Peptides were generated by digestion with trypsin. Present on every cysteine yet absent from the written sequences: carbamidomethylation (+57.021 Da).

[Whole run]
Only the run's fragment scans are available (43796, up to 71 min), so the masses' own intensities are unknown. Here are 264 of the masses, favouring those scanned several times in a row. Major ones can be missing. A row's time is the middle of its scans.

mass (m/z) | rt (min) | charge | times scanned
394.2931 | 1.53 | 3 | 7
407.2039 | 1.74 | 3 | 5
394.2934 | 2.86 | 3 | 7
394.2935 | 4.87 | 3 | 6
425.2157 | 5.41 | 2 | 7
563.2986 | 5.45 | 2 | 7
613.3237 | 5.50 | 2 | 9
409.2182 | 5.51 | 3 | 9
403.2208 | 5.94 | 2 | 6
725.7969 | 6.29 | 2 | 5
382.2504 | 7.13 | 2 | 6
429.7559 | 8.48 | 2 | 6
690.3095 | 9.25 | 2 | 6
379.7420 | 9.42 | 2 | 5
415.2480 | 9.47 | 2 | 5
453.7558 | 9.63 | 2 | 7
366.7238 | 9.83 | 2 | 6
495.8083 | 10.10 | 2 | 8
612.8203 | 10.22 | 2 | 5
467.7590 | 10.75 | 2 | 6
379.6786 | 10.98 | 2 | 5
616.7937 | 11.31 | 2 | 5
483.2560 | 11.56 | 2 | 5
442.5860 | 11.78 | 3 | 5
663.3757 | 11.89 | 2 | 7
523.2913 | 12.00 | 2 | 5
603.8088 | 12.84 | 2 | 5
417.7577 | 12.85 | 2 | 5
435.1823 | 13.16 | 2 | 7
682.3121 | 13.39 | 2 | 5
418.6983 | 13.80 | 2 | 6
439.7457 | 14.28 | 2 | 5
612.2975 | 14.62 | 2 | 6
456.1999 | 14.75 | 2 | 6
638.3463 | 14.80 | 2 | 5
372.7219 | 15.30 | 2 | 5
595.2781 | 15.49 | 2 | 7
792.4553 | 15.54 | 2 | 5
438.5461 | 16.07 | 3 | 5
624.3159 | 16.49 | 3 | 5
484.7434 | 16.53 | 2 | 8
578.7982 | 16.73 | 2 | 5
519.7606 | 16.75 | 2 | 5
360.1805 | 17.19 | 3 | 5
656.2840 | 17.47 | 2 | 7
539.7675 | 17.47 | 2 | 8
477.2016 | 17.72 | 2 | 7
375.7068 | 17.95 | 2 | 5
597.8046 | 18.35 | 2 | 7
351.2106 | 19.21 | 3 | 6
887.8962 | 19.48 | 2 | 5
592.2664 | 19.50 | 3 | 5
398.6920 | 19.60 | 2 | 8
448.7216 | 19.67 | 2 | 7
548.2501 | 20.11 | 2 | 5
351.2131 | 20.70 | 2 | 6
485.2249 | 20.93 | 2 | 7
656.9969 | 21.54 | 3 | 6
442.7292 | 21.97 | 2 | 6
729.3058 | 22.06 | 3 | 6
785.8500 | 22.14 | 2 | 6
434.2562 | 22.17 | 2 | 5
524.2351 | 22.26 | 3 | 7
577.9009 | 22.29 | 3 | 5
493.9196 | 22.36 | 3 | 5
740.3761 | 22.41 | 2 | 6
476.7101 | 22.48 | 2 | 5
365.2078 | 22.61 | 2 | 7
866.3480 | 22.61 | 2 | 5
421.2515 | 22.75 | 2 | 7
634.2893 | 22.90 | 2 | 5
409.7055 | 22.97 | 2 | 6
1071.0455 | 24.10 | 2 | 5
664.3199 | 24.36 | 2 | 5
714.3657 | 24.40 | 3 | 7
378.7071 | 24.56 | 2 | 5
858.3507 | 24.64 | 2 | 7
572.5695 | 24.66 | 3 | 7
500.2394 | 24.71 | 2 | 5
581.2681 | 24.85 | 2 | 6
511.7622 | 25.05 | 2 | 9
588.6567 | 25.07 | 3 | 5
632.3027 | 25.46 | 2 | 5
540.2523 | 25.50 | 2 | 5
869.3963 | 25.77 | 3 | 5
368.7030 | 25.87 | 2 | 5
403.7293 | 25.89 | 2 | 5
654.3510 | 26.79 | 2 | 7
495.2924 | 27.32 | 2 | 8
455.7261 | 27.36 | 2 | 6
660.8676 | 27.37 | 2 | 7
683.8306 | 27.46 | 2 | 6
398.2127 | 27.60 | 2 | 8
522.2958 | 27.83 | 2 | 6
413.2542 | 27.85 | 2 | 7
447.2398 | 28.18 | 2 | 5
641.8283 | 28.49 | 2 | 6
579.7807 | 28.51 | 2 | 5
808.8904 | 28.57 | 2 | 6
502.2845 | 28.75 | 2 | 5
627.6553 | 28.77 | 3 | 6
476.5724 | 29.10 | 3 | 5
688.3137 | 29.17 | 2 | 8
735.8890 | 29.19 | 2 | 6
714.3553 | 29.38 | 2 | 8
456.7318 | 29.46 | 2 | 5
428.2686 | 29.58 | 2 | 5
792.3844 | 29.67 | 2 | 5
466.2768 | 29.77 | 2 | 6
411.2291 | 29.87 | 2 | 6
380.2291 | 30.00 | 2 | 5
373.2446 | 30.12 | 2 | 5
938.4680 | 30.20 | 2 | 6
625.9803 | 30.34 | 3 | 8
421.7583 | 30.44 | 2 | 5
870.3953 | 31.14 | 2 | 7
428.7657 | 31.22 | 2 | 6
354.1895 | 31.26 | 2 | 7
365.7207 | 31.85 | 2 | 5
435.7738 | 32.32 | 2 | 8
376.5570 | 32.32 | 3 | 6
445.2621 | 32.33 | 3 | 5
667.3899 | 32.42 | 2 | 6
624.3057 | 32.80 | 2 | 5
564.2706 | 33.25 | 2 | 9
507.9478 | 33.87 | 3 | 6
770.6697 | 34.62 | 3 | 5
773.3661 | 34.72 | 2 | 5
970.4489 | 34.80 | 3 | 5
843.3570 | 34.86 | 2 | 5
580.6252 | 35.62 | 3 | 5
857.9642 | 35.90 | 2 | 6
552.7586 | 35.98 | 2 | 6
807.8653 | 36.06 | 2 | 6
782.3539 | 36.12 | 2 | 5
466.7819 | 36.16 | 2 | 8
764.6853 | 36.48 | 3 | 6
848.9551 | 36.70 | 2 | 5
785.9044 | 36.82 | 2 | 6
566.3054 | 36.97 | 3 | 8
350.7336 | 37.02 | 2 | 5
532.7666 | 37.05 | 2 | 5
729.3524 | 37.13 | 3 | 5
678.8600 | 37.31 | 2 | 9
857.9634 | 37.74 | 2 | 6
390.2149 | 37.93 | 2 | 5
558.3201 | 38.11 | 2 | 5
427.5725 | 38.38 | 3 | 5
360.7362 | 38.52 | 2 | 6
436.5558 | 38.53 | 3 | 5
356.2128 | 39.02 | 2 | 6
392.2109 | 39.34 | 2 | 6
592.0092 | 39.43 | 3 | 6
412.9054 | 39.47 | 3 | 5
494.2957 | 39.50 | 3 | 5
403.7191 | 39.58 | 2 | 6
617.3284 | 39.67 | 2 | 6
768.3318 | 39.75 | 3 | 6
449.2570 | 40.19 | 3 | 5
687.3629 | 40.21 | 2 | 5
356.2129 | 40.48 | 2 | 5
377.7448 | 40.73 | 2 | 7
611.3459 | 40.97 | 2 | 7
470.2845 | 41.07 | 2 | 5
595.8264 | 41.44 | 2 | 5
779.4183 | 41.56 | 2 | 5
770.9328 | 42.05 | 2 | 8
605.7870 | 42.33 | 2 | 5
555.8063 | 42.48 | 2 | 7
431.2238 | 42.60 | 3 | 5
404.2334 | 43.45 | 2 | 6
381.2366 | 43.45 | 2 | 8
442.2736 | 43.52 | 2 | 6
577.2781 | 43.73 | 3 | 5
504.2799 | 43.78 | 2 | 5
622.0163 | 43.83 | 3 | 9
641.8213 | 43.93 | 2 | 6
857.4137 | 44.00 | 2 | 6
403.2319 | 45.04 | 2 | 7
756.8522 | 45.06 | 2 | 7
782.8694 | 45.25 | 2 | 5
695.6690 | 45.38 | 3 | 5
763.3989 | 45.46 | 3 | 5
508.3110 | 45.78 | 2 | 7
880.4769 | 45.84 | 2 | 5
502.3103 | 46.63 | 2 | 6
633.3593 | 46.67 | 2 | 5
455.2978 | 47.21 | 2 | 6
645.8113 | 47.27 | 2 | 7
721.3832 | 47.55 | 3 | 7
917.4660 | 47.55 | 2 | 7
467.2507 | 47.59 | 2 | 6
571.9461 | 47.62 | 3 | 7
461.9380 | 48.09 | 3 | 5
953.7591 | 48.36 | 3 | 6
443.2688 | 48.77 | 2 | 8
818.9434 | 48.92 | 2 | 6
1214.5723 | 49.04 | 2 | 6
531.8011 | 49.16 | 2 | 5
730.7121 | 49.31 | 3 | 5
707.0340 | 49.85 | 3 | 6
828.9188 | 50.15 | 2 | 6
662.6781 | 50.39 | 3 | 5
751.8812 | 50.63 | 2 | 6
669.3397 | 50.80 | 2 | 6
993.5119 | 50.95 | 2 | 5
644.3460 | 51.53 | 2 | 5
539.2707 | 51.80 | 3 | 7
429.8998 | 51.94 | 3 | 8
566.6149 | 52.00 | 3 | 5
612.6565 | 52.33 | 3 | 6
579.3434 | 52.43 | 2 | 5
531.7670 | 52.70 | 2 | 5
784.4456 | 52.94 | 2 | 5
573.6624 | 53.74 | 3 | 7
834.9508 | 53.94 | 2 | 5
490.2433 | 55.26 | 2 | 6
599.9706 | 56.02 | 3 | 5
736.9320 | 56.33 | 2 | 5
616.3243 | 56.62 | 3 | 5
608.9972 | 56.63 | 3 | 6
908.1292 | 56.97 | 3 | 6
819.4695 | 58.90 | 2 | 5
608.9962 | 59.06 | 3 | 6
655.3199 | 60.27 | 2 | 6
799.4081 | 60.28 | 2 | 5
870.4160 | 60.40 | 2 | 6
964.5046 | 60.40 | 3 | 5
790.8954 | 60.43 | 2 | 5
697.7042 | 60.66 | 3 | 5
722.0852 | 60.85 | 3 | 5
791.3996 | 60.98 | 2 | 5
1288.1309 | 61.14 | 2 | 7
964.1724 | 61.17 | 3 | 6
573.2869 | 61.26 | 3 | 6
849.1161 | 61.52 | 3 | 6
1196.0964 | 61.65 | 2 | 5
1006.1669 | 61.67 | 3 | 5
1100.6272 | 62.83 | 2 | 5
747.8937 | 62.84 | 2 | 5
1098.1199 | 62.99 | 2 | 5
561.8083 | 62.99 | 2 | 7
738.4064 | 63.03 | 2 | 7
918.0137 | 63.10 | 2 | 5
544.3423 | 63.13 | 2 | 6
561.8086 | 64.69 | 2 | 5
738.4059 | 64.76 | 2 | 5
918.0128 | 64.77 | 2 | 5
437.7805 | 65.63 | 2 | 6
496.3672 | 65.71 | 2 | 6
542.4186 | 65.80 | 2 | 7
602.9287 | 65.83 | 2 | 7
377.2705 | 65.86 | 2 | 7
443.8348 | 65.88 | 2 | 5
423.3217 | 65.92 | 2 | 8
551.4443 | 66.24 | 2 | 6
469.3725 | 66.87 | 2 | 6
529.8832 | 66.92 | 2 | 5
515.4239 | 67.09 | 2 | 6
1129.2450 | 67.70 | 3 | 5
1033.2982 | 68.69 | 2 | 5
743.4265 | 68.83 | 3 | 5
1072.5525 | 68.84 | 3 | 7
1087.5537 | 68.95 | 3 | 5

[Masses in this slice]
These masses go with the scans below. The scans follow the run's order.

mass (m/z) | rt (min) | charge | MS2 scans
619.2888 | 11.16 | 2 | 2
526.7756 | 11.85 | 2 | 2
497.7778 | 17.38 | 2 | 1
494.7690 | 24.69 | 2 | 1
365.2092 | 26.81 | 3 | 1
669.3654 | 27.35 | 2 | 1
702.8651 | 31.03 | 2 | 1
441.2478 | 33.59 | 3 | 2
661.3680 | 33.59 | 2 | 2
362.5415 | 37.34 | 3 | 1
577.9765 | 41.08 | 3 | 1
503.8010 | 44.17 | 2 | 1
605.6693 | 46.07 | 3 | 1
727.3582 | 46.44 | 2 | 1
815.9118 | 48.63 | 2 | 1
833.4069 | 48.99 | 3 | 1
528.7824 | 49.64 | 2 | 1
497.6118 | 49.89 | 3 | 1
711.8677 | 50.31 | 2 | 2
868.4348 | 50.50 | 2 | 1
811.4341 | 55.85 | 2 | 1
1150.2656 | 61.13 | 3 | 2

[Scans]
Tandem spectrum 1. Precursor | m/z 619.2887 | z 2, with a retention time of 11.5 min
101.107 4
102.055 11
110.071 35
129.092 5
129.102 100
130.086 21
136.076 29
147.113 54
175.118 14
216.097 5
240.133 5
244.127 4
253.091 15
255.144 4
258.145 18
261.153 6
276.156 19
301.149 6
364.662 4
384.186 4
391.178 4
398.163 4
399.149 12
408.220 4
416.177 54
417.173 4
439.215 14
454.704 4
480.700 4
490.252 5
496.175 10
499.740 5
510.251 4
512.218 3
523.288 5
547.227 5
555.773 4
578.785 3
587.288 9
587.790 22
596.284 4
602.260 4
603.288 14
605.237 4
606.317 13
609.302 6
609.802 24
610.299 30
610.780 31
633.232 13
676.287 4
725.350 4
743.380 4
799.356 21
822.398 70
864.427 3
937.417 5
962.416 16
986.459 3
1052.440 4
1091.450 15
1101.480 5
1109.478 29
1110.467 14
Peak annotations:
147.113 y1 +K
276.156 y2 +E
439.215 y3 +Y
510.251 y4 +A
725.350 y6 +NT
822.398 y7 +P
937.417 y8 +D
1052.440 y9 +D
1109.478 y10 +G
301.149 b3 +KGD
416.177 b4 +D
364.662 b7²⁺ +PNT
799.356 b8 +A
962.416 b9 +Y
1091.450 b10 +E
129.102 y1-H2O
130.086 y1-NH3
258.145 y2-H2O
398.163 b4-H2O
399.149 b4-NH3
391.178 b8-H2O²⁺
101.107 a1
610.780 prec-NH3²⁺
216.097 int NT
384.186 int PNTA
676.287 int PNTAYE
102.055 immonium E
136.076 immonium Y
Proposed sequence: KGDDPNTAYEK
ID confidence: almost certain, 99%
Other contenders: -

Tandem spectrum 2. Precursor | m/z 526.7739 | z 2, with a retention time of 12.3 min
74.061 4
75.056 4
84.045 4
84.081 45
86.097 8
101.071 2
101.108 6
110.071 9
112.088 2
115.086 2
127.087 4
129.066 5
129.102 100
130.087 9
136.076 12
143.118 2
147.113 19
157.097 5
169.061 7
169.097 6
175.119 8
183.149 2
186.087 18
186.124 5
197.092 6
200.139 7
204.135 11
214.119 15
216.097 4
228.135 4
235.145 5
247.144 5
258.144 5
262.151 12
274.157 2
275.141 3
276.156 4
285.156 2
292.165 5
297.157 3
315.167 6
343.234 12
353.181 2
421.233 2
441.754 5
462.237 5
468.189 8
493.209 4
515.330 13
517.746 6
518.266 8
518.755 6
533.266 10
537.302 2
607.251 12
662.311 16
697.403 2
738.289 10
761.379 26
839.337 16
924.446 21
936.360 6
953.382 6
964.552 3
Peak annotations:
175.119 y1 +R
262.151 y2 +S
533.266 y5 +AAE
662.311 y6 +E
761.379 y7 +V
924.446 y8 +Y
292.165 b2 +KY
274.157 b2-H2O
275.141 b2-NH3
101.108 a1
84.045 immonium E-H2O
84.081 immonium K-NH3
112.088 immonium R-NH3
136.076 immonium Y
Proposed sequence: KYVEAAESR
ID confidence: almost certain, 99%
Other contenders: -
Probable co-eluting peptide: VNTMNCEGK [z=2] - y1 147.113, y2 204.135, b2 214.119, b3 315.167, y4 493.209, y5 607.251, y6 738.289, y7 839.337, y8 953.382

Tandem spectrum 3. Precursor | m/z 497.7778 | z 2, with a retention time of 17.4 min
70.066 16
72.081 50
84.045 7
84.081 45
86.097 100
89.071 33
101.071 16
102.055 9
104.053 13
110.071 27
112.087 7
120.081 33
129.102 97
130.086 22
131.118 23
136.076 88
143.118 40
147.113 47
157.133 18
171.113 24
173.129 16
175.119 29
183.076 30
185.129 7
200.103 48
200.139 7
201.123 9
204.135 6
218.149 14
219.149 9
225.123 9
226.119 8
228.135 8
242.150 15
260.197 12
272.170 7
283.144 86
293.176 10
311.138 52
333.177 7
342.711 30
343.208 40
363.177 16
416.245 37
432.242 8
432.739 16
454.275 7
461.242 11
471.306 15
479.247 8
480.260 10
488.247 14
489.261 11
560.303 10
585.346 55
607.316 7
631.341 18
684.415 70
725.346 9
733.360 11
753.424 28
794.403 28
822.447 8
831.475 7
Peak annotations:
175.119 y1 +R
343.208 y3 +PA
471.306 y4 +K
585.346 y5 +N
293.176 y5²⁺
684.415 y6 +V
342.711 y6²⁺
831.475 y7 +F
416.245 y7²⁺
311.138 b2 +YF
454.275 y4-NH3
283.144 a2
489.261 prec-NH3²⁺
70.066 immonium P
72.081 immonium V
84.081 immonium K-NH3
112.087 immonium R-NH3
120.081 immonium F
136.076 immonium Y
Proposed sequence: YFVNKPAR
ID confidence: almost certain, 99%
Other contenders: -

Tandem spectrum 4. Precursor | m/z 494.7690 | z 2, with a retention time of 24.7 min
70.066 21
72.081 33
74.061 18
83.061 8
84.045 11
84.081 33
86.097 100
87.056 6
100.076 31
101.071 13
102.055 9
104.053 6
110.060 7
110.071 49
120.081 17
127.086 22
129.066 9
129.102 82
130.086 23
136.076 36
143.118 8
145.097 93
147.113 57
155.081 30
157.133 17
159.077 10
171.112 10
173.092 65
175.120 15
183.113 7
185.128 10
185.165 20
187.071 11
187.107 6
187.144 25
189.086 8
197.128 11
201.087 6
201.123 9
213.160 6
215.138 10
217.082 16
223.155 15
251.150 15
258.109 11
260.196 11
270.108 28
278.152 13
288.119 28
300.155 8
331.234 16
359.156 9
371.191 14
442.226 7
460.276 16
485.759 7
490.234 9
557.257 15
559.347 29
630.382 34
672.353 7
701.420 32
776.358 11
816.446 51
Peak annotations:
147.113 y1 +K
260.196 y2 +I
331.234 y3 +A
460.276 y4 +E
559.347 y5 +V
630.382 y6 +A
701.420 y7 +A
816.446 y8 +D
173.092 b2 +AT
288.119 b3 +D
359.156 b4 +A
129.102 y1-H2O
130.086 y1-NH3
155.081 b2-H2O
270.108 b3-H2O
145.097 a2
485.759 prec-H2O²⁺
143.118 int AV-CO
157.133 int AI-CO
159.077 int DA-CO
171.112 int AV
185.128 int AI
187.071 int DA
189.086 int TD-CO
201.087 int EA
217.082 int TD
258.109 int DAA
300.155 int AVE
371.191 int AAVE
72.081 immonium V
74.061 immonium T
84.045 immonium E-H2O
84.081 immonium K-NH3
86.097 immonium L/I
102.055 immonium E
Proposed sequence: ATDAAVEAIK
ID confidence: almost certain, 99%
Other contenders: -

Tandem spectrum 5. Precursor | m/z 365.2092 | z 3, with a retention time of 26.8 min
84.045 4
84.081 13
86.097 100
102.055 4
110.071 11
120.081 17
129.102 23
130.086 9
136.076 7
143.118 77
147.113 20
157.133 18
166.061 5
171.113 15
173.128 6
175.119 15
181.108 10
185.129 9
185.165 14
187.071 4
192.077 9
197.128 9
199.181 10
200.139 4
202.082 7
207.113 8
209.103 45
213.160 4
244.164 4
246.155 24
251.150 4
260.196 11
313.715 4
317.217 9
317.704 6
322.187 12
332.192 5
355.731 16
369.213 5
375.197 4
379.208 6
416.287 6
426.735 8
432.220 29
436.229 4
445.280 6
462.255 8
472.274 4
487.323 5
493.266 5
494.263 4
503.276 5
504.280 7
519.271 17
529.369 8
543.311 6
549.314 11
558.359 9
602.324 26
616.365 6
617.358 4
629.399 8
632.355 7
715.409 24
Peak annotations:
175.119 y1 +R
246.155 y2 +A
375.197 y3 +E
432.220 y4 +G
602.324 y6 +GI
715.409 y7 +I
426.735 y8²⁺ +H
462.255 y9²⁺ +A
171.113 b2 +GI
379.208 b4 +AH
549.314 b6 +IG
143.118 a2
157.133 int IA-CO
181.108 int AH-CO
185.129 int IA
187.071 int GE
209.103 int AH
251.150 int HI
322.187 int IAH
84.045 immonium E-H2O
86.097 immonium L/I
102.055 immonium E
110.071 immonium H
Proposed sequence: GIAHIGIGEAR
ID confidence: almost certain, 99%
Other contenders: -

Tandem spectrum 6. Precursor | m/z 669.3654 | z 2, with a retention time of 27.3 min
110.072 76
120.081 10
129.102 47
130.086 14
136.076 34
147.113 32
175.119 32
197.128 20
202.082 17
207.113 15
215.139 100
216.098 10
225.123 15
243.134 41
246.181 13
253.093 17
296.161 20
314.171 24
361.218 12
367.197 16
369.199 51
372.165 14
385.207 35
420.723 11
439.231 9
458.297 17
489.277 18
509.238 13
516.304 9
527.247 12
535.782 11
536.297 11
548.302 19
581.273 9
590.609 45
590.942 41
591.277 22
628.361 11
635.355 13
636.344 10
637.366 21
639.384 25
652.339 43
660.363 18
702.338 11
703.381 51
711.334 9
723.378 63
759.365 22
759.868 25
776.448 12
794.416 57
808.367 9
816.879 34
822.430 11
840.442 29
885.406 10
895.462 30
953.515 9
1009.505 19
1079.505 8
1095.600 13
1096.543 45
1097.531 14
Peak annotations:
147.113 y1 +K
246.181 y2 +V
703.381 y6
840.442 y7 +H
420.723 y7²⁺
953.515 y8 +I
1095.600 y10 +AA
548.302 y10²⁺
243.134 b2 +EI
314.171 b3 +A
385.207 b4 +A
635.355 b6 +IH
129.102 y1-H2O
130.086 y1-NH3
639.384 y6-CH4SO
516.304 y10-CH4SO²⁺
225.123 b2-H2O
296.161 b3-H2O
367.197 b4-H2O
215.139 a2
637.366 prec-CH4SO²⁺
660.363 prec-H2O²⁺
110.072 immonium H
Proposed sequence: EIAAIHPNM(+15.99)VVK
ID confidence: almost certain, 99%
Other contenders: -
Probable co-eluting peptide: ELSNTAAYQSVR [z=2] - y1 175.119, y3 361.218, y4 489.277, y5 652.339, y6 723.378, y7 794.416, y8 895.462, y9 1009.505, y10 1096.543

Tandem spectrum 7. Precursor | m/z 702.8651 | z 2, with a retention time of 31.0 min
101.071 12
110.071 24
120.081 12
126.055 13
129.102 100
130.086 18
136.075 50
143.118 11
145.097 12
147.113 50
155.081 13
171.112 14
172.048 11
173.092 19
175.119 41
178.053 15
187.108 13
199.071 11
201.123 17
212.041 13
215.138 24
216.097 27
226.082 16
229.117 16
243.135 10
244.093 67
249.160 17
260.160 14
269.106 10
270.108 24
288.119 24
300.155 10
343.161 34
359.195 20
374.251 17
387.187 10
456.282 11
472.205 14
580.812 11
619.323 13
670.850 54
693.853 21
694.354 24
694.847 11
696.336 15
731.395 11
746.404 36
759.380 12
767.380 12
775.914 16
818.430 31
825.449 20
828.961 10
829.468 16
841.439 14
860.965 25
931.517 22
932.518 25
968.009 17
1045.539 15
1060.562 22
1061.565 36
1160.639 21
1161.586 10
Peak annotations:
147.113 y1 +K
374.251 y3 +AR
818.430 y7
931.517 y8 +L
1060.562 y9 +E
244.093 b2 +NE
343.161 b3 +V
472.205 b4 +E
129.102 y1-H2O
130.086 y1-NH3
226.082 b2-H2O
216.097 a2
932.518 y8 iso1
1061.565 y9 iso1
Proposed sequence: NEVELSLEDARK at M+2
ID confidence: almost certain, 99%
Other contenders: -

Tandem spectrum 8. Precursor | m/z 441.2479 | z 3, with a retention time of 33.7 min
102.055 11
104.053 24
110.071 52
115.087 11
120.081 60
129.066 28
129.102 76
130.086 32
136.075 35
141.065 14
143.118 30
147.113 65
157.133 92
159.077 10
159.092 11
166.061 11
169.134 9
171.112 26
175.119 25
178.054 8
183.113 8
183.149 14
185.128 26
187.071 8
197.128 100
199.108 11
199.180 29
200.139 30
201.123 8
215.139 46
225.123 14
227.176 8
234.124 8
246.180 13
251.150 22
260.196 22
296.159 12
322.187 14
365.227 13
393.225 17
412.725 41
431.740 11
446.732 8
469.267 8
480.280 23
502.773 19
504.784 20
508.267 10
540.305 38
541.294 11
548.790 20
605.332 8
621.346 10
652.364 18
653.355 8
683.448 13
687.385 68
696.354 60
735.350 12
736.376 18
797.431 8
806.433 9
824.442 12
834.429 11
Relative to scan 6, this peptide measures about 15.99 Da lighter. Recurring here: that scan's y1 and y2. Moved by the same mass, divided by the ion's charge: scan 6's y6 to 687.385, y7 to 824.442, y7²⁺ to 412.725, y10²⁺ to 540.305.
Peak annotations:
147.113 y1 +K
246.180 y2 +V
687.385 y6
824.442 y7 +H
412.725 y7²⁺
469.267 y8²⁺ +I
504.784 y9²⁺ +A
540.305 y10²⁺ +A
129.102 y1-H2O
130.086 y1-NH3
225.123 b2-H2O
296.159 b3-H2O
480.280 b5-H2O
102.055 a1
215.139 a2
322.187 int AIH
393.225 int AAIH
104.053 immonium M
110.071 immonium H
Proposed sequence: EIAAIHPNMVVK
ID confidence: almost certain, 99%
Other contenders: -

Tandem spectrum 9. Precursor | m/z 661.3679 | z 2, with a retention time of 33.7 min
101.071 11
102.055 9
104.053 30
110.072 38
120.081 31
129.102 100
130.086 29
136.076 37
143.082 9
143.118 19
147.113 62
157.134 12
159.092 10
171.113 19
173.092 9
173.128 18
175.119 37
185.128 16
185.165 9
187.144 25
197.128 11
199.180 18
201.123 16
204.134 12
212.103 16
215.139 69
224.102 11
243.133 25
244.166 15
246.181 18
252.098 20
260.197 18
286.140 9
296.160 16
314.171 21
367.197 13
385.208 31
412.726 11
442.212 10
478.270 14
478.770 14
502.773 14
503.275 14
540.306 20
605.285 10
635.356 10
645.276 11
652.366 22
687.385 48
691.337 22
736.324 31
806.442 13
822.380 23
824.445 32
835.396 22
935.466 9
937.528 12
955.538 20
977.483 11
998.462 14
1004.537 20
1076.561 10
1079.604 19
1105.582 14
The same neutral mass as scan 8, at another charge and at about the same time. Recurring here: scan 8's y1, y2, y6, y7, y7²⁺ and y10²⁺.
Peak annotations:
147.113 y1 +K
246.181 y2 +V
687.385 y6
824.445 y7 +H
412.726 y7²⁺
937.528 y8 +I
1079.604 y10 +AA
540.306 y10²⁺
243.133 b2 +EI
314.171 b3 +A
385.208 b4 +A
635.356 b6 +IH
977.483 b9 +PNM
1076.561 b10 +V
129.102 y1-H2O
130.086 y1-NH3
296.160 b3-H2O
367.197 b4-H2O
102.055 a1
215.139 a2
652.366 prec-H2O²⁺
143.082 int AA
157.134 int IA-CO
185.128 int IA
212.103 int PN
442.212 int PNMV
104.053 immonium M
110.072 immonium H
Proposed sequence: EIAAIHPNMVVK
ID confidence: almost certain, 99%
Other contenders: -

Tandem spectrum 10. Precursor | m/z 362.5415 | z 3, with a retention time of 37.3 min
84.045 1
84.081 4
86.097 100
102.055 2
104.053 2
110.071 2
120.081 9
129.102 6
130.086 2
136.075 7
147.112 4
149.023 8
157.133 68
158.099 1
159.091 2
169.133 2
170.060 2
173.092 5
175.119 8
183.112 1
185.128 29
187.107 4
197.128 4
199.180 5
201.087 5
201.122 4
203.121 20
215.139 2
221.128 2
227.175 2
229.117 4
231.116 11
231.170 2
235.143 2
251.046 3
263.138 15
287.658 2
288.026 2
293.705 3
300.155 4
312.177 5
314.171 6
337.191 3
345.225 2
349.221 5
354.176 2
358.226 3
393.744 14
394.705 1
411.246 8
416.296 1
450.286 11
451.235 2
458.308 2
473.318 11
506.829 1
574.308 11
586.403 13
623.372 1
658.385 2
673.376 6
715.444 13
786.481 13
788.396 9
Peak annotations:
175.119 y1 +R
312.177 y2 +H
411.246 y3 +V
574.308 y4 +Y
287.658 y4²⁺
673.376 y5 +V
337.191 y5²⁺
788.396 y6 +D
394.705 y6²⁺
185.128 b2 +LA
157.133 a2
201.122 int LD-CO
229.117 int LD
235.143 int VY-CO
263.138 int VY
300.155 int ALD
86.097 immonium L/I
110.071 immonium H
136.075 immonium Y
Proposed sequence: LALDVYVHR
ID confidence: almost certain, 99%
Other contenders: -

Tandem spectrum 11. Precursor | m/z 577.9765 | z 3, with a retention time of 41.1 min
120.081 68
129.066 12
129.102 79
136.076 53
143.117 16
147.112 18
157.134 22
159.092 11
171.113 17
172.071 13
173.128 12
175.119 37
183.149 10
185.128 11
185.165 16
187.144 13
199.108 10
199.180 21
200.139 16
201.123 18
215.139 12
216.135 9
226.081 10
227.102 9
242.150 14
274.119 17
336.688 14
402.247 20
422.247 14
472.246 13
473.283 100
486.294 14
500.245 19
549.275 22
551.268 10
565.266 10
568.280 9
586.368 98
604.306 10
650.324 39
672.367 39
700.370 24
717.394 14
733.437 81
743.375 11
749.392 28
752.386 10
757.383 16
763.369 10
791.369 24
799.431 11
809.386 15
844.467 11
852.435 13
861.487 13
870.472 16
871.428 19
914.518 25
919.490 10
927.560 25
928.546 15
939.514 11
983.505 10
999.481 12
Peak annotations:
175.119 y1 +R
402.247 y3 +NI
473.283 y4 +A
586.368 y5 +L
733.437 y6 +F
861.487 y7 +Q
129.066 b2 +GA
700.370 b8
757.383 b9 +G
871.428 b10 +N
999.481 b11 +Q
500.245 b11²⁺
844.467 y7-NH3
565.266 b12-NH3²⁺
672.367 a8
120.081 immonium F
Proposed sequence: GASKGEGLGNQFLANIR
ID confidence: almost certain, 99%
Other contenders: -

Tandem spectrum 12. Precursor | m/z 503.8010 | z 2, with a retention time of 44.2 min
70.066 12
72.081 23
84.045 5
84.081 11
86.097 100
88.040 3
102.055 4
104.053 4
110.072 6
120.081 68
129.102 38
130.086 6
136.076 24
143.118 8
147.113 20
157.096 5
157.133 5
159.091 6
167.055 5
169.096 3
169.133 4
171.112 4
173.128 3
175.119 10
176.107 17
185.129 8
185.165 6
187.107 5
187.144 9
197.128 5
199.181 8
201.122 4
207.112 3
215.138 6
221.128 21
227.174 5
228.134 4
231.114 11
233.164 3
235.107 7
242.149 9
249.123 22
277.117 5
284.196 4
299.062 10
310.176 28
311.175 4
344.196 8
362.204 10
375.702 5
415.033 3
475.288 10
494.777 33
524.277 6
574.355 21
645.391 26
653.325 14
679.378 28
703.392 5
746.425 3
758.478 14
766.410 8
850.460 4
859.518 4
Peak annotations:
147.113 y1 +K
475.288 y4 +INT
574.355 y5 +V
758.478 y7 +IA
859.518 y8 +T
249.123 b2 +FT
362.204 b3 +I
645.391 b6 +AVI
129.102 y1-H2O
130.086 y1-NH3
231.114 b2-H2O
344.196 b3-H2O
221.128 a2
143.118 int AV-CO
157.133 int IA-CO
171.112 int AV
185.129 int IA
187.144 int TI-CO
197.128 int TI-H2O
215.138 int TI
228.134 int IN
284.196 int IAV
72.081 immonium V
84.081 immonium K-NH3
86.097 immonium L/I
120.081 immonium F
Proposed sequence: FTIAVINTK
ID confidence: almost certain, 99%
Other contenders: -

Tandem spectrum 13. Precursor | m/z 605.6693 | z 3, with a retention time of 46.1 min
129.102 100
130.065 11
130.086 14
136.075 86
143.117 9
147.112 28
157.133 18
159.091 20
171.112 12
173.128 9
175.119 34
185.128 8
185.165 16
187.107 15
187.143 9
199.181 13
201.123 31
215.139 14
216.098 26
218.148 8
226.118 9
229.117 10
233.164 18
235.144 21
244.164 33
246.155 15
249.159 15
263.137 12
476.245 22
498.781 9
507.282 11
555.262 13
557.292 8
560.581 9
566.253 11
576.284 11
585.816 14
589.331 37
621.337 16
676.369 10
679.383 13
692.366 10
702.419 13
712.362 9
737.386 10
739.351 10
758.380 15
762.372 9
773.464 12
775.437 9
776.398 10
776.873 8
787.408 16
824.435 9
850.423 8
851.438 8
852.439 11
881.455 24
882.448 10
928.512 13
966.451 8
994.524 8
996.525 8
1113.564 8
Peak annotations: none
Proposed sequence: no confident match

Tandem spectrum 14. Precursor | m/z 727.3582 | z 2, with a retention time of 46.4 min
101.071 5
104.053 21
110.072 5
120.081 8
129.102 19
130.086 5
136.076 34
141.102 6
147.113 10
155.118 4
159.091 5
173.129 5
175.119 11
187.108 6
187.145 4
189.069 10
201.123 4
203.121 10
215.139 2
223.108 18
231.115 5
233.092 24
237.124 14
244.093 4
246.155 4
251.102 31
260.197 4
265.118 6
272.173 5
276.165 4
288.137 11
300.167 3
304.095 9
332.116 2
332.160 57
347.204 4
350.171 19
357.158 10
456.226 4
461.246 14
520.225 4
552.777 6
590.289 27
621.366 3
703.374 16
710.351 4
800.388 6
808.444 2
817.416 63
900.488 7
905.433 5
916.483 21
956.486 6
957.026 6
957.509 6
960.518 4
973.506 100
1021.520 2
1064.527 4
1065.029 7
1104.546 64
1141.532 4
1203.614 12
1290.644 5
Peak annotations:
175.119 y1 +R
246.155 y2 +A
347.204 y3 +T
461.246 y4 +N
590.289 y5 +E
703.374 y6 +I
817.416 y7 +N
916.483 y8 +V
973.506 y9 +G
1104.546 y10 +M
552.777 y10²⁺
1203.614 y11 +V
1290.644 y12 +S
251.102 b2 +YS
350.171 b3 +V
800.388 y7-NH3
956.486 y9-NH3
233.092 b2-H2O
332.160 b3-H2O
520.225 b5-H2O
223.108 a2
187.108 int SV
189.069 int MG
203.121 int VM-CO
231.115 int VM
244.093 int EN
288.137 int VMG
104.053 immonium M
136.076 immonium Y
Proposed sequence: YSVMGVNIENTAR
ID confidence: almost certain, 99%
Other contenders: -

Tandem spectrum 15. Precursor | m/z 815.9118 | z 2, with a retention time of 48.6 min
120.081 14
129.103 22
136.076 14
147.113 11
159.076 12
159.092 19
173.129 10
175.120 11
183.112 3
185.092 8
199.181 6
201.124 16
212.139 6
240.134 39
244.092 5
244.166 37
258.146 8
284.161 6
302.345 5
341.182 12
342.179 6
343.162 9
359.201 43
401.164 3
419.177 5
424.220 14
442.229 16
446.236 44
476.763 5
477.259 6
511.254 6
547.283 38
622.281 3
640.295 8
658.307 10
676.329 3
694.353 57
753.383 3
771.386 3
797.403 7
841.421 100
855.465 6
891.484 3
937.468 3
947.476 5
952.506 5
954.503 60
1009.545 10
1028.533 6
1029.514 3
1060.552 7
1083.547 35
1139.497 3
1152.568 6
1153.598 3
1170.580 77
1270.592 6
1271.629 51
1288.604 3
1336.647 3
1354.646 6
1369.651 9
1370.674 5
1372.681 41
Peak annotations:
175.120 y1 +R
359.201 y3 +PS
446.236 y4 +S
547.283 y5 +T
694.353 y6 +F
841.421 y7 +F
954.503 y8 +I
1170.580 y10 +SE
1372.681 y12 +TT
159.076 b2 +GT
258.146 b3 +V
1083.547 b10
1271.629 b12 +TS
342.179 y3-NH3
937.468 y8-NH3
1152.568 y10-H2O
240.134 b3-H2O
341.182 b4-H2O
442.229 b5-H2O
658.307 b7-H2O
771.386 b8-H2O
173.129 int TV-CO
183.112 int TV-H2O
185.092 int SP
201.124 int TV
419.177 int TTSE
120.081 immonium F
Proposed sequence: GTVTTSEIFFTSPSR at M+1
ID confidence: highly likely, 90%
Other contenders: -

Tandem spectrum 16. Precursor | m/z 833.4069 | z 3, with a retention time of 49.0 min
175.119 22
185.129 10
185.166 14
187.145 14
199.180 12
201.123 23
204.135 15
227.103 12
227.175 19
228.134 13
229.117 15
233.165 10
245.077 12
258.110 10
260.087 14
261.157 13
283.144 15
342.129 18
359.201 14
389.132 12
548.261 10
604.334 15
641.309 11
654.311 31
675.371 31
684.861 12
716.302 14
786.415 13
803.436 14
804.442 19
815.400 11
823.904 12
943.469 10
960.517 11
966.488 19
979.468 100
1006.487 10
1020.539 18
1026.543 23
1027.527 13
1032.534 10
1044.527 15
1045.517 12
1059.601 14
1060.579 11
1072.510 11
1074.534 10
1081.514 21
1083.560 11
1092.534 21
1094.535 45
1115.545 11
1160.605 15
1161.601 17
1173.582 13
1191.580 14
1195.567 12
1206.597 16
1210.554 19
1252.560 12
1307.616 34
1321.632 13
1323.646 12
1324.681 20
Peak annotations:
204.135 y2 +GK
604.334 y6
675.371 y7 +A
803.436 y8 +Q
966.488 y9 +Y
1081.514 y10 +D
1210.554 y11 +E
1307.616 y12 +P
654.311 y12²⁺
260.087 b3 +SGD
389.132 b4 +E
716.302 b7 +VEV
943.469 b9 +KV
1044.527 b10 +T
1191.580 b11 +F
786.415 y8-NH3
1173.582 b11-H2O
342.129 int PED
Proposed sequence: SGDEVEVKVTFPEDYQATDLAGK
ID confidence: almost certain, 99%
Other contenders: -

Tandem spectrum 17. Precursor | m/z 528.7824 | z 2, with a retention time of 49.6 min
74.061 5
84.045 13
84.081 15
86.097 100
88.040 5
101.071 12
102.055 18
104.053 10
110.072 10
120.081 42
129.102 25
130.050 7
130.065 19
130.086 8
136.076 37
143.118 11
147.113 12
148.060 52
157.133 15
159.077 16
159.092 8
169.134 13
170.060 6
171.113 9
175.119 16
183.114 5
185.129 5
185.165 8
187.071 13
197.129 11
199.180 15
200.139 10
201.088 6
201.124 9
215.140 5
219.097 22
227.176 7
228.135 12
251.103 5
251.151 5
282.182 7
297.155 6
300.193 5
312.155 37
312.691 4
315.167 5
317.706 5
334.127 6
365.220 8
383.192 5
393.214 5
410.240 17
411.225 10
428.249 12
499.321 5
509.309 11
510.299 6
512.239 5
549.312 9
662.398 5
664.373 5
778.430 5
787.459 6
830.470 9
Peak annotations:
148.060 y1 +E
219.097 y2 +A
334.127 y3 +D
228.135 b2 +QV
315.167 b3 +S
428.249 b4 +I
130.050 y1-H2O
201.088 y2-H2O
512.239 y5-H2O
297.155 b3-H2O
410.240 b4-H2O
411.225 b4-NH3
509.309 b5-H2O
510.299 b5-NH3
101.071 a1
200.139 a2
282.182 int VSI-H2O
300.193 int VSI
312.155 int PVD
383.192 int PVDA
84.045 immonium E-H2O
86.097 immonium L/I
88.040 immonium D
102.055 immonium E
Proposed sequence: QVSIVPVDAE
ID confidence: almost certain, 99%
Other contenders: -

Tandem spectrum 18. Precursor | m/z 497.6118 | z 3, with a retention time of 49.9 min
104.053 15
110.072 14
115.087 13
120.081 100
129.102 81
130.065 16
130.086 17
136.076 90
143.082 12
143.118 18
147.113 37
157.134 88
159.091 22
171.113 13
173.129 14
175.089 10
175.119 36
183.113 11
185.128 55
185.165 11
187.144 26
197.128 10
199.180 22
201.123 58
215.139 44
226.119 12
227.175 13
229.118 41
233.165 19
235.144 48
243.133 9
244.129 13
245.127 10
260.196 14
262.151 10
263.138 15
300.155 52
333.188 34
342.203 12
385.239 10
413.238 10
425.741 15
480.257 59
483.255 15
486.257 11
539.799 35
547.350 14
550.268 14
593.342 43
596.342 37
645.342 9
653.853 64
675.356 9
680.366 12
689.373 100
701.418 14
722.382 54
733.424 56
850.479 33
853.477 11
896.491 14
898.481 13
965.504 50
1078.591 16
Peak annotations:
175.119 y1 +R
262.151 y2 +S
333.188 y3 +A
480.257 y4 +F
593.342 y5 +I
722.382 y6 +E
850.479 y7 +K
425.741 y7²⁺
965.504 y8 +D
483.255 y8²⁺
1078.591 y9 +L
539.799 y9²⁺
596.342 y10²⁺ +L
653.853 y11²⁺ +D
689.373 y12²⁺ +A
185.128 b2 +IA
300.155 b3 +D
413.238 b4 +L
898.481 b8
245.127 y2-NH3
645.342 y11-NH3²⁺
680.366 y12-H2O²⁺
157.134 a2
199.180 int LL-CO
201.123 int DL-CO
215.139 int EI-CO
227.175 int LL
229.118 int DL
243.133 int EI
244.129 int DK
342.203 int DLL
486.257 int LDKE
120.081 immonium F
Proposed sequence: IADLLDKEIFASR
ID confidence: almost certain, 99%
Other contenders: -

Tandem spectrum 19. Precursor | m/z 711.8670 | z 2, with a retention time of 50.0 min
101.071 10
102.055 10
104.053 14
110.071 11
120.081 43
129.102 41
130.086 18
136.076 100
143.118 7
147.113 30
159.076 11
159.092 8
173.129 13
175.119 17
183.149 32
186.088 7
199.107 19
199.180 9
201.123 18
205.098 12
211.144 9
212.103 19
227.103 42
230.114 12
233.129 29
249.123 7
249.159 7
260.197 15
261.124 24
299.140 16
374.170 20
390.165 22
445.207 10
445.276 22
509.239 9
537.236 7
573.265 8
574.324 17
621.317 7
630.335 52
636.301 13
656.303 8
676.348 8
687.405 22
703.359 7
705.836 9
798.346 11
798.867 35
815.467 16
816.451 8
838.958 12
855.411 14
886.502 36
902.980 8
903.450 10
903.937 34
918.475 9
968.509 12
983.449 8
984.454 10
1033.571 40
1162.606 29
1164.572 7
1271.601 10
Peak annotations:
147.113 y1 +K
260.197 y2 +L
445.276 y4 +GQ
574.324 y5 +E
687.405 y6 +L
815.467 y7 +Q
886.502 y8 +A
1033.571 y9 +F
1162.606 y10 +E
630.335 y11²⁺ +P
261.124 b2 +YP
390.165 b3 +E
537.236 b4 +F
129.102 y1-H2O
130.086 y1-NH3
233.129 a2
509.239 a4
703.359 prec-NH3²⁺
186.088 int GQ
199.107 int PE-CO
227.103 int PE
374.170 int PEF
445.207 int PEFA
573.265 int PEFAQ
101.071 immonium Q
102.055 immonium E
120.081 immonium F
136.076 immonium Y
Proposed sequence: YPEFAQLEGQLK
ID confidence: almost certain, 99%
Other contenders: -

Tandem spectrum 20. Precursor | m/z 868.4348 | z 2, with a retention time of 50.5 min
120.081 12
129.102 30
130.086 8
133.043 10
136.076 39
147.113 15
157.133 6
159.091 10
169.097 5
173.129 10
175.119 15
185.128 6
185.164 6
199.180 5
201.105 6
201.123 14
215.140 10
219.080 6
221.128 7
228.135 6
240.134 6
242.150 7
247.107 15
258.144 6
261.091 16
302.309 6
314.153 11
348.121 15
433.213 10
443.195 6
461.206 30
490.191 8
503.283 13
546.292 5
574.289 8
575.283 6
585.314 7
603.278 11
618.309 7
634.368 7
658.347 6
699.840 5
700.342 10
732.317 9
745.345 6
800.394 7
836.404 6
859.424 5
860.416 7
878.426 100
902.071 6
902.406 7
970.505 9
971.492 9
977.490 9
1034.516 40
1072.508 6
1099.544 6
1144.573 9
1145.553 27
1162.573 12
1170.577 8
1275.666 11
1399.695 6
Peak annotations:
147.113 y1 +K
503.283 y4 +NIE
618.309 y5 +D
878.426 y7 +PY
977.490 y8 +V
1034.516 y9 +G
1162.573 y10 +Q
1275.666 y11 +I
201.123 b2 +LS
461.206 b4 +ME
574.289 b5 +I
129.102 y1-H2O
130.086 y1-NH3
258.144 y2-H2O
860.416 y7-H2O
1144.573 y10-H2O
1145.553 y10-NH3
314.153 b3-H2O
443.195 b4-H2O
173.129 a2
433.213 a4
546.292 a5
859.424 prec-H2O²⁺
219.080 int SM
228.135 int NI
242.150 int IQ
261.091 int ME
348.121 int SME
490.191 int PYDN
603.278 int PYDNI
732.317 int PYDNIE
136.076 immonium Y
Proposed sequence: LSMEIQGVPYDNIEK
ID confidence: almost certain, 99%
Other contenders: -

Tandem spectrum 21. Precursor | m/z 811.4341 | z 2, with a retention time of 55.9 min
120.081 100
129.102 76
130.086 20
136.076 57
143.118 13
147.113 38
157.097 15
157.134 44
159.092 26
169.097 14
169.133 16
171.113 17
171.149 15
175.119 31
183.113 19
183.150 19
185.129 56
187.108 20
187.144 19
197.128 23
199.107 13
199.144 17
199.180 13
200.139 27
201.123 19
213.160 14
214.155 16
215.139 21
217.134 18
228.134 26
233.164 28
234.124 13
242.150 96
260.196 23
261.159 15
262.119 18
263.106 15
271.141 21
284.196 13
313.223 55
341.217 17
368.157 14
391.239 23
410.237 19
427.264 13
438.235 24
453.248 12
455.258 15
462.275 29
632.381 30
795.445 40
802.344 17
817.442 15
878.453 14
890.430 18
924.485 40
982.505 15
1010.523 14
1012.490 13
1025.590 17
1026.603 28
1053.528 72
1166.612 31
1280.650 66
Peak annotations:
147.113 y1 +K
260.196 y2 +L
391.239 y3 +M
462.275 y4 +A
632.381 y6 +GL
795.445 y7 +Y
924.485 y8 +E
1053.528 y9 +E
1166.612 y10 +L
1280.650 y11 +N
185.129 b2 +LA
242.150 b3 +G
341.217 b4 +V
455.258 b5 +N
129.102 y1-H2O
130.086 y1-NH3
438.235 b5-NH3
157.134 a2
214.155 a3
313.223 a4
427.264 a5
143.118 int GL-CO
157.097 int GV
171.113 int GL
200.139 int NL-CO
228.134 int NL
271.141 int GVN
136.076 immonium Y
Proposed sequence: LAGVNLEEYGLAMLK at M+1
ID confidence: almost certain, 99%
Other contenders: -

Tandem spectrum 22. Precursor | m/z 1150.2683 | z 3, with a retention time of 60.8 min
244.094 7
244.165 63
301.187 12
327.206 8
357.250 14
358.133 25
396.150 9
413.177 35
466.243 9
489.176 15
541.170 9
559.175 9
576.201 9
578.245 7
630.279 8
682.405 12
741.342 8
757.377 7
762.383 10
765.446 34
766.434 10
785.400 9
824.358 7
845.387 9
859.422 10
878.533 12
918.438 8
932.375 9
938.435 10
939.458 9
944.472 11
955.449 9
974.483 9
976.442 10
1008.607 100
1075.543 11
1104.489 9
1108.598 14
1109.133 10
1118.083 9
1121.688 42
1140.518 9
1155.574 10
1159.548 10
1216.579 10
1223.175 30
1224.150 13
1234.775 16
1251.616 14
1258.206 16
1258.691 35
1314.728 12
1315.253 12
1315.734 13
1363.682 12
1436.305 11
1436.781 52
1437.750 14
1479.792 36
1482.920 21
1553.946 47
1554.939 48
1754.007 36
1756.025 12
Peak annotations:
244.165 y2 +PK
357.250 y3 +I
1108.598 y10
1140.518 b9
938.435 b16²⁺
1437.750 b25²⁺
1251.616 b10-NH3
Proposed sequence: GNQVYRCVYKPMQPGPHVVKIFFAGDTIPK at M+2
ID confidence: about even, 40%
Other contenders: -

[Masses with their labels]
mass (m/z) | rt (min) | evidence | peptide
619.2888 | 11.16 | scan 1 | KGDDPNTAYEK
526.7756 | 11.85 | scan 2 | KYVEAAESR
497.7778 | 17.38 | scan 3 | YFVNKPAR
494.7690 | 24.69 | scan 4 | ATDAAVEAIK
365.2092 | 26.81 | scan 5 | GIAHIGIGEAR
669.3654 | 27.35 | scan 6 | EIAAIHPNM(+15.99)VVK
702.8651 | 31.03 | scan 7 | NEVELSLEDARK at M+2
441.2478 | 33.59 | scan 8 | EIAAIHPNMVVK
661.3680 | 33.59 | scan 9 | EIAAIHPNMVVK
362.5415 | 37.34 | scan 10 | LALDVYVHR
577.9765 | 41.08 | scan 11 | GASKGEGLGNQFLANIR
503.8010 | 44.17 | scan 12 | FTIAVINTK
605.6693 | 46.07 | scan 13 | no label
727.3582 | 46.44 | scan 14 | YSVMGVNIENTAR
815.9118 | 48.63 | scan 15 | GTVTTSEIFFTSPSR at M+1
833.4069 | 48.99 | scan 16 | SGDEVEVKVTFPEDYQATDLAGK
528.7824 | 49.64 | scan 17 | QVSIVPVDAE
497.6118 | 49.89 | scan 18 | IADLLDKEIFASR
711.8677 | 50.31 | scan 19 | YPEFAQLEGQLK
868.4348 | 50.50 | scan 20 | LSMEIQGVPYDNIEK
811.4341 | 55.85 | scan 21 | LAGVNLEEYGLAMLK at M+1
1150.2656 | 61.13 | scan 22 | GNQVYRCVYKPMQPGPHVVKIFFAGDTIPK at M+2 (only a guess)